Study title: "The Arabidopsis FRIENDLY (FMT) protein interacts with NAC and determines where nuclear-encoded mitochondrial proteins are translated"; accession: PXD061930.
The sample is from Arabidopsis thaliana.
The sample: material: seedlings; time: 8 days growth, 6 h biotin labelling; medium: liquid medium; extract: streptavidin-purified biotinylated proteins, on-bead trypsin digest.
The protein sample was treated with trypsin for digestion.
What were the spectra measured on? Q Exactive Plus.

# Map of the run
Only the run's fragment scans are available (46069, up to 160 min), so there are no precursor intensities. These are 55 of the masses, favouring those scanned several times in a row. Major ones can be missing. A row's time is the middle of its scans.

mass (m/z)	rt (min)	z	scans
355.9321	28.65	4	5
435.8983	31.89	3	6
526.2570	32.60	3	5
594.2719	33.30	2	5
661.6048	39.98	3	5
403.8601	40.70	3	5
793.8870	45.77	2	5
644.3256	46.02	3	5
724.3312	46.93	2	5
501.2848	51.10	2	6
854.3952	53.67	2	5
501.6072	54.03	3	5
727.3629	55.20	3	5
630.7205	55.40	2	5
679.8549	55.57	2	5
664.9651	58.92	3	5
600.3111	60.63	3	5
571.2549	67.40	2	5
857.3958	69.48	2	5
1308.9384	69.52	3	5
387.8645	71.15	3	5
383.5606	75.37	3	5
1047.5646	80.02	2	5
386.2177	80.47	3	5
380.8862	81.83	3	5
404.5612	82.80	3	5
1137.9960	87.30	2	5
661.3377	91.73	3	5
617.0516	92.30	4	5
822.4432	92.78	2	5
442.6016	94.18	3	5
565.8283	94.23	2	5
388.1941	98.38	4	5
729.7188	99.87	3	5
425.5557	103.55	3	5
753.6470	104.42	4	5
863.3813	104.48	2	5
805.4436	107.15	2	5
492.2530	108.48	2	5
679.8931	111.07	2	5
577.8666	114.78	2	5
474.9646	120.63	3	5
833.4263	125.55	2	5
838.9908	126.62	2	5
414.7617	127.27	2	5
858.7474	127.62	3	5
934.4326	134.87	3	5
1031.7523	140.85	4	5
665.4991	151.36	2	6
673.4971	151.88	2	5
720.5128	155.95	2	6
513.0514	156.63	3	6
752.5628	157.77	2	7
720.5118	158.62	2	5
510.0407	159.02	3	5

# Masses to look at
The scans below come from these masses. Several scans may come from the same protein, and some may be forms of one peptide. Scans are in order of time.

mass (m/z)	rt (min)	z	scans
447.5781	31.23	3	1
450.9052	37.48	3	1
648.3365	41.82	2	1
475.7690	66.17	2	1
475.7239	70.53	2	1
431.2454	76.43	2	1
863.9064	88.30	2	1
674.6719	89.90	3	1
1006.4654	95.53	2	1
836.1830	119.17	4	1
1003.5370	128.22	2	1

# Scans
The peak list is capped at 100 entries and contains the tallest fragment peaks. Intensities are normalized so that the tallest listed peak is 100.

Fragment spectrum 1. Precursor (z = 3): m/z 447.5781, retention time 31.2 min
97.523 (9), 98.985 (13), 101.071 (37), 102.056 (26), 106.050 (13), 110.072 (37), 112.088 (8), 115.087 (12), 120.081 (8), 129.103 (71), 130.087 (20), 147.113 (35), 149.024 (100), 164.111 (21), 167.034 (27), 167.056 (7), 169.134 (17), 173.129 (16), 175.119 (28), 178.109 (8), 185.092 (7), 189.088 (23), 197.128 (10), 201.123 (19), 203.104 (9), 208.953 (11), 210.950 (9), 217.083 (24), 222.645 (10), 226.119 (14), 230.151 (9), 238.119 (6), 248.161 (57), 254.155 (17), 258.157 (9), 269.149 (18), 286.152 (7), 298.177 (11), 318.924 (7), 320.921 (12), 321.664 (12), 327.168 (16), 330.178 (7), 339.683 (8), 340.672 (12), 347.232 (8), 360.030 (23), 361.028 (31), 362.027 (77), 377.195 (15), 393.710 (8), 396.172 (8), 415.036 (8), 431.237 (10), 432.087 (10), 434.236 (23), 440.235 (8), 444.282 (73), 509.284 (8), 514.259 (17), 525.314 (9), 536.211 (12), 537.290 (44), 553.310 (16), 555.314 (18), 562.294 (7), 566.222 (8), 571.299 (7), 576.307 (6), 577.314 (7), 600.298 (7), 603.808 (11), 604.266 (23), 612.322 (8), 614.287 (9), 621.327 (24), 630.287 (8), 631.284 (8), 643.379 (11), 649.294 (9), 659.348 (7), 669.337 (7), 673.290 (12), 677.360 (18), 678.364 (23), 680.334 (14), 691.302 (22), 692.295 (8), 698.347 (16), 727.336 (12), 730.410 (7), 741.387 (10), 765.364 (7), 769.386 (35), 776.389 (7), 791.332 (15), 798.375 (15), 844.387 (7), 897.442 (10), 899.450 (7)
Suggested sequence: VEREPSAQPVTK
Probability: 0.99
Source protein: Mitogen-activated protein kinase 16 (MPK16, Q8W4J2)
Peak labels:
| m/z | ion |
|---|---|
| 101.071 | immonium Q |
| 102.056 | immonium E |
| 112.088 | immonium R-NH3 |
| 129.103 | y1-H2O |
| 130.087 | y1-NH3 |
| 147.113 | y1 |
| 201.123 | a2 |
| 222.645 | y4++ |
| 230.151 | y2-H2O |
| 248.161 | y2 |
| 298.177 | internal PVT |
| 340.672 | b6-H2O++ |
| 347.232 | y3 |
| 444.282 | y4 |
| 514.259 | b4 |
| 555.314 | y5-NH3 |
| 612.322 | y11-H2O++ |
| 621.327 | y11++ |
| 643.379 | y6 |
| 680.334 | b6-H2O |
| 698.347 | b6 |
| 730.410 | y7 |
| 741.387 | a7 |
| 769.386 | b7 |
| 897.442 | b8 |

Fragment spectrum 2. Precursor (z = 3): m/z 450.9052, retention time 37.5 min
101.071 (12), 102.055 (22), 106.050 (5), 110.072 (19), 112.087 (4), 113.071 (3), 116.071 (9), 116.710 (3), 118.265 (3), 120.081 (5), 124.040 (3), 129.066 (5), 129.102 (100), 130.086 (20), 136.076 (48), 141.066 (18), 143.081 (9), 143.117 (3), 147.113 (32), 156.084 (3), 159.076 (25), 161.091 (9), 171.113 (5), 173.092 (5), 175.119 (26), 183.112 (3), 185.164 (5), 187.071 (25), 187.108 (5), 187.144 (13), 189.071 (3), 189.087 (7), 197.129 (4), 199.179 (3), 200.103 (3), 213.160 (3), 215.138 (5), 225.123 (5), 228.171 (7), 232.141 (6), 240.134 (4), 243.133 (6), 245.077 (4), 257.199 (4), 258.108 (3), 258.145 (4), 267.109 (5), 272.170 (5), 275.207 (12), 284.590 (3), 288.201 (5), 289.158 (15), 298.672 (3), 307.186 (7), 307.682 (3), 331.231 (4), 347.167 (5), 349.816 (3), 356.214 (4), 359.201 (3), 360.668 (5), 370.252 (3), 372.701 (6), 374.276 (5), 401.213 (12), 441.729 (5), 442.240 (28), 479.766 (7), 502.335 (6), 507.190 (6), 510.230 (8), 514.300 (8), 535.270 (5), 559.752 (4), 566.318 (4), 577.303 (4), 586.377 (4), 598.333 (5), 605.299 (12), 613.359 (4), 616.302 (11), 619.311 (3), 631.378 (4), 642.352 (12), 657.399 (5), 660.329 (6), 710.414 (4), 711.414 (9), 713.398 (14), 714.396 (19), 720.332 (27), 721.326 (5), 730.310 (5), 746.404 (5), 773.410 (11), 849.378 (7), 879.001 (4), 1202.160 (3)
Suggested sequence: LRGDYDEQVKK
Probability: 0.99
Source protein: Protein NETWORKED 1D (NET1D, F4HZB5)
Peak labels:
| m/z | ion |
|---|---|
| 101.071 | immonium Q |
| 102.055 | immonium E |
| 112.087 | immonium R-NH3 |
| 129.102 | y1-H2O |
| 130.086 | y1-NH3 |
| 136.076 | immonium Y |
| 147.113 | y1 |
| 257.199 | y2-H2O |
| 275.207 | y2 |
| 307.186 | y5-H2O++ |
| 307.682 | y5-NH3++ |
| 360.668 | b6++ |
| 374.276 | y3 |
| 442.240 | b4 |
| 502.335 | y4 |
| 605.299 | b5 |
| 619.311 | y10++ |
| 631.378 | y5 |
| 720.332 | b6 |
| 746.404 | y6 |
| 849.378 | b7 |

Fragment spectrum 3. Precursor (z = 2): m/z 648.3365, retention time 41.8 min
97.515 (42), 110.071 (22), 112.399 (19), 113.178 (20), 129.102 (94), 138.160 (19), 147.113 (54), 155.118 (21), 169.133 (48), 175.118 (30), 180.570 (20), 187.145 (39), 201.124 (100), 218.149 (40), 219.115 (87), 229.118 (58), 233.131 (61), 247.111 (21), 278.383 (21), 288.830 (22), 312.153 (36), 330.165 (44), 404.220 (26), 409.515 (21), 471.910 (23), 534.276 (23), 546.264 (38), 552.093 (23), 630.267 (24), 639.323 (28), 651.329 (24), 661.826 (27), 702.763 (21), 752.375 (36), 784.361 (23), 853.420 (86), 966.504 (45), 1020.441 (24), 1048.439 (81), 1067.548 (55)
Suggested sequence: DITLTTSDSSKK
Probability: 0.99
Source protein: Bifunctional dihydrofolate reductase-thymidylate synthase 1 (THY-1, Q05762)
Peak labels:
| m/z | ion |
|---|---|
| 129.102 | y1-H2O |
| 147.113 | y1 |
| 201.124 | a2 |
| 229.118 | b2 |
| 312.153 | b3-H2O |
| 330.165 | b3 |
| 534.276 | y10++ |
| 639.323 | parent-H2O++ |
| 651.329 | y6 |
| 752.375 | y7 |
| 853.420 | y8 |
| 966.504 | y9 |
| 1067.548 | y10 |

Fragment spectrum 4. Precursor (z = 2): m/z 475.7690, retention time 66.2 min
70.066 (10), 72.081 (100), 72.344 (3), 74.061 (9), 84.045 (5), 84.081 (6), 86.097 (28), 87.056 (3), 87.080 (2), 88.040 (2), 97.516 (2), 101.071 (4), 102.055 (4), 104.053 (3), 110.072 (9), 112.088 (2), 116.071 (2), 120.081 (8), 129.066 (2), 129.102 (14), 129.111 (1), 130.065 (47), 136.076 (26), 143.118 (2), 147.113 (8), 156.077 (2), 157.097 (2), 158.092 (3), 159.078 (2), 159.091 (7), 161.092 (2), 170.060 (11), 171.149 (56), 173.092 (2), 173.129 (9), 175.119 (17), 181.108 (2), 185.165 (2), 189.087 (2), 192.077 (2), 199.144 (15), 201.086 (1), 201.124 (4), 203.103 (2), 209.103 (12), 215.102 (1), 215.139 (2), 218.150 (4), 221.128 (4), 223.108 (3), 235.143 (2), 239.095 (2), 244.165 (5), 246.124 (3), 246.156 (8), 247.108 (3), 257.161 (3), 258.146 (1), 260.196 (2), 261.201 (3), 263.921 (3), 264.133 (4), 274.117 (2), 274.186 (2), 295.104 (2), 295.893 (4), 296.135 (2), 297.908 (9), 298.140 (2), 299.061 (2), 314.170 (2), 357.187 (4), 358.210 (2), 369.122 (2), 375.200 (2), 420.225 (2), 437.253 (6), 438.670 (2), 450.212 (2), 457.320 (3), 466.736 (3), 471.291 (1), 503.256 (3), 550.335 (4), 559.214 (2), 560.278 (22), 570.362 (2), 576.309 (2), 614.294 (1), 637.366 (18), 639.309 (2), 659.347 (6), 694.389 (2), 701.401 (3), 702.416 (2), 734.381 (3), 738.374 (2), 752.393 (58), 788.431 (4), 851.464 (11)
Suggested sequence: VVDSLYVR
Probability: 0.99
Source protein: 26S proteasome non-ATPase regulatory subunit 11 homolog (RPN6, Q9LP45)
Peak labels:
| m/z | ion |
|---|---|
| 72.081 | immonium V |
| 86.097 | immonium L/I |
| 88.040 | immonium D |
| 112.088 | immonium R-NH3 |
| 136.076 | immonium Y |
| 158.092 | y1-NH3 |
| 171.149 | a2 |
| 173.129 | internal SL-CO |
| 175.119 | y1 |
| 199.144 | b2 |
| 201.124 | internal SL |
| 215.102 | internal VD |
| 257.161 | y2-NH3 |
| 274.186 | y2 |
| 314.170 | b3 |
| 420.225 | y3-NH3 |
| 437.253 | y3 |
| 550.335 | y4 |
| 637.366 | y5 |
| 659.347 | b6-H2O |
| 734.381 | y6-H2O |
| 752.393 | y6 |
| 851.464 | y7 |

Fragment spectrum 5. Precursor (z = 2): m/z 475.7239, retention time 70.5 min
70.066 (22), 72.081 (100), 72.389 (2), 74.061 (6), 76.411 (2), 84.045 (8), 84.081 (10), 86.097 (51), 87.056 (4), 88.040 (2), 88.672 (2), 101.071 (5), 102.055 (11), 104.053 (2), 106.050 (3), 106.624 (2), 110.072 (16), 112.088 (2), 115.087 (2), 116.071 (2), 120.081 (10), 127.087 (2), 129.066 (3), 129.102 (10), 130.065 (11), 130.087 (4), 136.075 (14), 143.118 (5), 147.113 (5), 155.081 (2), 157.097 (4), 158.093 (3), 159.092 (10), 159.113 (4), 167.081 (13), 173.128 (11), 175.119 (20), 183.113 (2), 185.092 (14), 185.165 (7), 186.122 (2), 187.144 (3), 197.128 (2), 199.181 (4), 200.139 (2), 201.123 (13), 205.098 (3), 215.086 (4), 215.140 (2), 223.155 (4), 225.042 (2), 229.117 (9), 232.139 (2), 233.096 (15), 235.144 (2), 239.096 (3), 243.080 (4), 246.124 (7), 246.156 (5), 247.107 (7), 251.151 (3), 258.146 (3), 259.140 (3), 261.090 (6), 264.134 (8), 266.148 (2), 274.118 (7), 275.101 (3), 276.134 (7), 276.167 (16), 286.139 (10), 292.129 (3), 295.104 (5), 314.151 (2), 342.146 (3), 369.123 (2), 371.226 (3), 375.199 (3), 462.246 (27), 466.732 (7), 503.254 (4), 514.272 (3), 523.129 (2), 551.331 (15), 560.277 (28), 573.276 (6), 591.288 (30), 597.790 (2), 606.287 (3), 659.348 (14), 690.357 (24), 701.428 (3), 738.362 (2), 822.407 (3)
Suggested sequence: EMVEWTR
Probability: 0.99
Source protein: 26S proteasome non-ATPase regulatory subunit 11 homolog (RPN6, Q9LP45)
Peak labels:
| m/z | ion |
|---|---|
| 72.081 | immonium V |
| 74.061 | immonium T |
| 84.045 | immonium E-H2O |
| 102.055 | a1 |
| 104.053 | immonium M |
| 112.088 | immonium R-NH3 |
| 158.093 | y1-NH3 |
| 159.092 | immonium W |
| 175.119 | y1 |
| 233.096 | a2 |
| 243.080 | b2-H2O |
| 259.140 | y2-NH3 |
| 261.090 | b2 |
| 276.167 | y2 |
| 342.146 | b3-H2O |
| 462.246 | y3 |
| 573.276 | y4-H2O |
| 591.288 | y4 |
| 690.357 | y5 |

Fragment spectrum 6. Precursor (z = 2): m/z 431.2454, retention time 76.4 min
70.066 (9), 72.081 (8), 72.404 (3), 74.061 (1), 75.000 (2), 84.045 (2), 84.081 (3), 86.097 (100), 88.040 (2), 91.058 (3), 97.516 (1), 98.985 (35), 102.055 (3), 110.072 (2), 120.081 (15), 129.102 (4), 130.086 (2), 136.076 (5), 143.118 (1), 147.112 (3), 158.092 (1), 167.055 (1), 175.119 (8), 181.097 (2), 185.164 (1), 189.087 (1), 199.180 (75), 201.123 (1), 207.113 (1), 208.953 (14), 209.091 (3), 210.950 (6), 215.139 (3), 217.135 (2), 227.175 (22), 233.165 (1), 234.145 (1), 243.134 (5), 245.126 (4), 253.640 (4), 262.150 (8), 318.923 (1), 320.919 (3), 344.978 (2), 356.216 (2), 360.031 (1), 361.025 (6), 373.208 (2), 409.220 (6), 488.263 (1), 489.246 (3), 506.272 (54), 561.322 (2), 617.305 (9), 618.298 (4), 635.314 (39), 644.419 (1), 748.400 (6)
Suggested sequence: LIEPFSR
Probability: 0.99
Source protein: 26S proteasome non-ATPase regulatory subunit 11 homolog (RPN6, Q9LP45)
Peak labels:
| m/z | ion |
|---|---|
| 70.066 | immonium P |
| 84.045 | immonium E-H2O |
| 86.097 | immonium L/I |
| 102.055 | immonium E |
| 120.081 | immonium F |
| 158.092 | y1-NH3 |
| 175.119 | y1 |
| 199.180 | a2 |
| 215.139 | internal IE-CO |
| 227.175 | b2 |
| 243.134 | internal IE |
| 245.126 | y2-NH3 |
| 253.640 | y4++ |
| 262.150 | y2 |
| 356.216 | b3 |
| 409.220 | y3 |
| 488.263 | y4-H2O |
| 489.246 | y4-NH3 |
| 506.272 | y4 |
| 617.305 | y5-H2O |
| 635.314 | y5 |
| 748.400 | y6 |

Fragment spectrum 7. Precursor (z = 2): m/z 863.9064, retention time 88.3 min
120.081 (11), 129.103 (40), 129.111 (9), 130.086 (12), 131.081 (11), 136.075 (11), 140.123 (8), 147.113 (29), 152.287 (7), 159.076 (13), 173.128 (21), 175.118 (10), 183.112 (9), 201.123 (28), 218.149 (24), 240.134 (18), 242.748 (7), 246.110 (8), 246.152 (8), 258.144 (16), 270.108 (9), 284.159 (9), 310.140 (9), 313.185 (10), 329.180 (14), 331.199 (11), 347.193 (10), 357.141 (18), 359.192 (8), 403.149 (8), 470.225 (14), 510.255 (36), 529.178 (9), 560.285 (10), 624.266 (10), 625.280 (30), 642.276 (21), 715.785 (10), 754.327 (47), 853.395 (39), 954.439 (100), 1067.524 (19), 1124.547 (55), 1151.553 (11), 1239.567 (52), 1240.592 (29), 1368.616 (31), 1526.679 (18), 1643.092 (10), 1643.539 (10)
Suggested sequence: LSGTEDGLTVEDYEAK
Probability: 0.99
Source protein: T10O22.24 (Q9LM23)
Peak labels:
| m/z | ion |
|---|---|
| 129.103 | y1-H2O |
| 130.086 | y1-NH3 |
| 131.081 | internal GT-CO |
| 136.075 | immonium Y |
| 147.113 | y1 |
| 159.076 | internal GT |
| 173.128 | a2 |
| 183.112 | b2-H2O |
| 201.123 | b2 |
| 218.149 | y2 |
| 240.134 | b3-H2O |
| 246.110 | internal SGT |
| 258.144 | b3 |
| 329.180 | y3-H2O |
| 331.199 | a4 |
| 347.193 | y3 |
| 359.192 | b4 |
| 470.225 | b5-H2O |
| 510.255 | y4 |
| 625.280 | y5 |
| 642.276 | b7-H2O |
| 754.327 | y6 |
| 853.395 | y7 |
| 954.439 | y8 |
| 1067.524 | y9 |
| 1124.547 | y10 |
| 1239.567 | y11 |
| 1368.616 | y12 |
| 1526.679 | y14 |

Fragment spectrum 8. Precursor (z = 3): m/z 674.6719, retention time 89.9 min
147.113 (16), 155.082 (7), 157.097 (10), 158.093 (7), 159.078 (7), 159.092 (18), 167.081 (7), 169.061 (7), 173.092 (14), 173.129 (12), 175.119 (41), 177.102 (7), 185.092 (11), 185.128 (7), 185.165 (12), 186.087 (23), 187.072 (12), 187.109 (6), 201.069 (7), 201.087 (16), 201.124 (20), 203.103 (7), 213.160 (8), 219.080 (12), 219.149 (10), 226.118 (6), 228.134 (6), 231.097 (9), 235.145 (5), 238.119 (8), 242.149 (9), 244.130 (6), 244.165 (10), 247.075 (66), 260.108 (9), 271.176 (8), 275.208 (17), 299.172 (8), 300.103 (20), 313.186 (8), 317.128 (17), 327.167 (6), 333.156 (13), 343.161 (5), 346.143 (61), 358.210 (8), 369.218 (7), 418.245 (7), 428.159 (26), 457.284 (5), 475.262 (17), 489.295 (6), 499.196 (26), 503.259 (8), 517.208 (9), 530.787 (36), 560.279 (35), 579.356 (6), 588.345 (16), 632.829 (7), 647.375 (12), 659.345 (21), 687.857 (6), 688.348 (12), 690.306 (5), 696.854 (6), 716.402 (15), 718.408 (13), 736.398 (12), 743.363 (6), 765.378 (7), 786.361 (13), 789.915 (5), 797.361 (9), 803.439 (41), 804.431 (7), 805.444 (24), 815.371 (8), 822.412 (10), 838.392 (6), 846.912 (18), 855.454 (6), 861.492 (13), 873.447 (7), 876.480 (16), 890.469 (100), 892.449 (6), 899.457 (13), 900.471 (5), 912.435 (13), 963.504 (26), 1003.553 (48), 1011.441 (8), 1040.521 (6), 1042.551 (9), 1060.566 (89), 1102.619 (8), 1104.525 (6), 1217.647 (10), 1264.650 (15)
Suggested sequence: EGMQALQGFPSASAASVDKK
Probability: 0.99
Source protein: Importin subunit alpha-1 (IMPA1, Q96321)
Peak labels:
| m/z | ion |
|---|---|
| 147.113 | y1 |
| 159.078 | a2 |
| 169.061 | b2-H2O |
| 187.072 | b2 |
| 187.109 | y3-NH3++ |
| 275.208 | y2 |
| 299.172 | internal LQG |
| 300.103 | b3-H2O |
| 313.186 | internal QAL |
| 317.128 | internal GMQ |
| 333.156 | internal QGF |
| 343.161 | internal PSAS |
| 428.159 | b4-H2O |
| 499.196 | b5-H2O |
| 517.208 | b5 |
| 530.787 | y11++ |
| 632.829 | y13++ |
| 647.375 | y6 |
| 687.857 | y14-H2O++ |
| 688.348 | y14-NH3++ |
| 696.854 | y14++ |
| 718.408 | y7 |
| 797.361 | b8-H2O |
| 805.444 | y8 |
| 815.371 | b8 |
| 876.480 | y9 |
| 963.504 | y10 |
| 1042.551 | y11-H2O |
| 1060.566 | y11 |
| 1264.650 | y13 |

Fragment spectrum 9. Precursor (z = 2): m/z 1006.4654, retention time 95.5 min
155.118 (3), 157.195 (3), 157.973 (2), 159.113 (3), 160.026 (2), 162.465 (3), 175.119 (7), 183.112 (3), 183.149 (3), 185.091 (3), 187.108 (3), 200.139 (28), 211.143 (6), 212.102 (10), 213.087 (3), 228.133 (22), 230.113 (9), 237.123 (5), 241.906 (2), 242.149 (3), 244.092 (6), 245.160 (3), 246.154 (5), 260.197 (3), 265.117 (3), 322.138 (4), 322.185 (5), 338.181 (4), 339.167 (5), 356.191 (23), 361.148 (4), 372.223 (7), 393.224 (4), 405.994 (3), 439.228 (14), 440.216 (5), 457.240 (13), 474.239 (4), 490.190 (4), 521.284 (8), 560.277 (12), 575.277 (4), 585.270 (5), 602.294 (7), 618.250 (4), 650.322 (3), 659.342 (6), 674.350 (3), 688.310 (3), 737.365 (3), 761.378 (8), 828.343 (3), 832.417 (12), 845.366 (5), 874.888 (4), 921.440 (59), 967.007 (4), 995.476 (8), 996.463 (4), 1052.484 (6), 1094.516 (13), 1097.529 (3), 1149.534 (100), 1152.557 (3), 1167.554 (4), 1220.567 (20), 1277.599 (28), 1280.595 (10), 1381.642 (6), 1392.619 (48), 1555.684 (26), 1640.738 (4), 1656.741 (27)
Suggested sequence: NLQTYN[Deamidated]GAPMPSSEQAFR
Probability: 0.99
Source protein: Polyadenylate-binding protein RBP45C (RBP45C, Q93W34)
Peak labels:
| m/z | ion |
|---|---|
| 175.119 | y1 |
| 185.091 | internal PS |
| 200.139 | a2 |
| 212.102 | internal QT-H2O |
| 228.133 | b2 |
| 230.113 | internal QT |
| 237.123 | internal TY-CO |
| 242.149 | internal LQ |
| 244.092 | internal N[Deamidated]GA |
| 265.117 | internal TY |
| 322.185 | y2 |
| 338.181 | b3-H2O |
| 339.167 | b3-NH3 |
| 356.191 | b3 |
| 393.224 | y3 |
| 439.228 | b4-H2O |
| 440.216 | b4-NH3 |
| 457.240 | b4 |
| 521.284 | y4 |
| 575.277 | y10++ |
| 602.294 | b5-H2O |
| 650.322 | y5 |
| 688.310 | y13-NH3++ |
| 737.365 | y6 |
| 845.366 | b8-H2O |
| 921.440 | y8 |
| 1052.484 | y9 |
| 1149.534 | y10 |
| 1220.567 | y11 |
| 1277.599 | y12 |
| 1392.619 | y13 |
| 1555.684 | y14 |
| 1656.741 | y15 |

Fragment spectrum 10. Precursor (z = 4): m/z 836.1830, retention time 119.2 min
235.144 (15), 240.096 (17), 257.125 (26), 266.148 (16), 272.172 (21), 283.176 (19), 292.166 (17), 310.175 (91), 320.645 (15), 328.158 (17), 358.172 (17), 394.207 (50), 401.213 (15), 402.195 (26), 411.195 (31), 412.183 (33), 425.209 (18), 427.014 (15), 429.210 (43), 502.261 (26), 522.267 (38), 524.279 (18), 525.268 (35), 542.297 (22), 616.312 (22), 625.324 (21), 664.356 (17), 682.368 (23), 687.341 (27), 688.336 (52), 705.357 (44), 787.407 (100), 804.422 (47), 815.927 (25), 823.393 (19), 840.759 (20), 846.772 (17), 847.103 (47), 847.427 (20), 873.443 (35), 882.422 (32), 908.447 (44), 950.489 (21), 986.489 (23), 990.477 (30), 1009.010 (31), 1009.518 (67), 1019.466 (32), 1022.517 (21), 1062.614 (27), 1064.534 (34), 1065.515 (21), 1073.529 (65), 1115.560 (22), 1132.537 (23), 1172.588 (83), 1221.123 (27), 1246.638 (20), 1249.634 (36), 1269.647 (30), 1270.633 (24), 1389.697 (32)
Suggested sequence: TAANAIYVPPAQQGTIDLQSGILHAEEKDYK
Probability: 0.99
Source protein: 26S proteasome non-ATPase regulatory subunit 11 homolog (RPN6, Q9LP45)
Peak labels:
| m/z | ion |
|---|---|
| 257.125 | internal QQ |
| 266.148 | internal PPA |
| 292.166 | y2-H2O |
| 310.175 | y2 |
| 358.172 | b4 |
| 394.207 | internal PPAQ |
| 401.213 | a5 |
| 411.195 | b5-H2O |
| 412.183 | b5-NH3 |
| 425.209 | y3 |
| 429.210 | b5 |
| 522.267 | internal PPAQQ |
| 524.279 | b6-H2O |
| 525.268 | b6-NH3 |
| 542.297 | b6 |
| 687.341 | b7-H2O |
| 688.336 | b7-NH3 |
| 705.357 | b7 |
| 787.407 | b8-NH3 |
| 804.422 | b8 |
| 815.927 | y14++ |
| 846.772 | y23+++ |
| 847.103 | y23+++ isotope |
| 873.443 | y15++ |
| 882.422 | y7 |
| 1009.010 | y18++ |
| 1009.518 | y18++ isotope |
| 1019.466 | y8 |
| 1064.534 | y19-NH3++ |
| 1172.588 | y21++ |
| 1221.123 | y22++ |
| 1269.647 | y23++ |
| 1389.697 | y12 |

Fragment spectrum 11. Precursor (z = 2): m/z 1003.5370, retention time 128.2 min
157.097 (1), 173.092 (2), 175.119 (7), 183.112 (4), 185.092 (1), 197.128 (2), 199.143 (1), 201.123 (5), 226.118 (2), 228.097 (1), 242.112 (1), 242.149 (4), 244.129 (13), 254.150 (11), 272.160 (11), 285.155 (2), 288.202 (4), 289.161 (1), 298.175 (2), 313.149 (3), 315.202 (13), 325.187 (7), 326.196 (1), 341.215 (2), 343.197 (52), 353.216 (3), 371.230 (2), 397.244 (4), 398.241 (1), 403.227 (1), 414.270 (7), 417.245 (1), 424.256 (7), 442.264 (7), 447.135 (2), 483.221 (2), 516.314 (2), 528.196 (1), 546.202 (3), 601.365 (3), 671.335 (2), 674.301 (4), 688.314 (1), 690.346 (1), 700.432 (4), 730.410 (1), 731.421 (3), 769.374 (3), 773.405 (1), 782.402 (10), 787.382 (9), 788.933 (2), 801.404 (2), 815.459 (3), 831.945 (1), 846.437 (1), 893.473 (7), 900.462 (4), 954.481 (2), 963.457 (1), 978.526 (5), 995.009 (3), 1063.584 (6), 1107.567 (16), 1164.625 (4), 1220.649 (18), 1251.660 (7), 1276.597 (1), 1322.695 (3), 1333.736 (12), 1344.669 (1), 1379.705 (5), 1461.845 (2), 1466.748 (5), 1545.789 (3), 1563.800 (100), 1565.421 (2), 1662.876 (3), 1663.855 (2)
Suggested sequence: VTAAVPSGASTGIYEALELR isolated at M+1
Probability: 0.90
Source protein: Bifunctional enolase 2/transcriptional activator (ENO2, P25696)
Peak labels:
| m/z | ion |
|---|---|
| 157.097 | internal PS-CO |
| 173.092 | internal TA |
| 175.119 | y1 |
| 183.112 | b2-H2O |
| 185.092 | internal PS |
| 197.128 | internal VP |
| 201.123 | b2 |
| 226.118 | internal TAA-H2O |
| 242.112 | internal PSG |
| 242.149 | internal AAV |
| 244.129 | internal TAA |
| 254.150 | b3-H2O |
| 272.160 | b3 |
| 288.202 | y2 |
| 313.149 | internal PSGA |
| 325.187 | b4-H2O |
| 343.197 | b4 |
| 414.270 | a5 |
| 417.245 | y3 |
| 424.256 | b5-H2O |
| 442.264 | b5 |
| 601.365 | y5 |
| 730.410 | y6 |
| 773.405 | y15-H2O++ |
| 782.402 | y15++ |
| 831.945 | y16++ |
| 893.473 | y7 |
| 1063.584 | y9 |
| 1164.625 | y10 |
| 1251.660 | y11 |
| 1322.695 | y12 |
| 1379.705 | y13 |
| 1466.748 | y14 |
| 1545.789 | y15-H2O |
| 1563.800 | y15 |
| 1662.876 | y16 |
Probable second peptide in the scan: VSKDDKLIEYDALLLDR [z=2] - b3 315.202, y3 403.227, y4 516.314, y6 700.432, y7 815.459, y8 978.526, y9 1107.567, y10 1220.649, y11 1333.736

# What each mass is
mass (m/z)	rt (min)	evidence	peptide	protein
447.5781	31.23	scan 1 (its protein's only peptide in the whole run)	VEREPSAQPVTK	MPK16 (rests on one peptide)
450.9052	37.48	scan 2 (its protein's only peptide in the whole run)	LRGDYDEQVKK	NET1D (rests on one peptide)
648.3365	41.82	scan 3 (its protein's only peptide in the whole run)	DITLTTSDSSKK	THY-1 (rests on one peptide)
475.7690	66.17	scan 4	VVDSLYVR	RPN6
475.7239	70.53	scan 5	EMVEWTR	RPN6
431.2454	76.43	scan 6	LIEPFSR	RPN6
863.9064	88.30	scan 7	LSGTEDGLTVEDYEAK	T10O22.24 (Q9LM23)
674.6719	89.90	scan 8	EGMQALQGFPSASAASVDKK	IMPA1
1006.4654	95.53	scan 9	NLQTYN[Deamidated]GAPMPSSEQAFR	RBP45C
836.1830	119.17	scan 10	TAANAIYVPPAQQGTIDLQSGILHAEEKDYK	RPN6
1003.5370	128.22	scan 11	VTAAVPSGASTGIYEALELR isolated at M+1	ENO2

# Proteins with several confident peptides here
- Scans 4, 5, 6 and 10: 4 peptides of 26S proteasome non-ATPase regulatory subunit 11 homolog (RPN6, Q9LP45). These scans cover residues 109-115, 192-222, 334-340 and 406-413 of its 419 residues.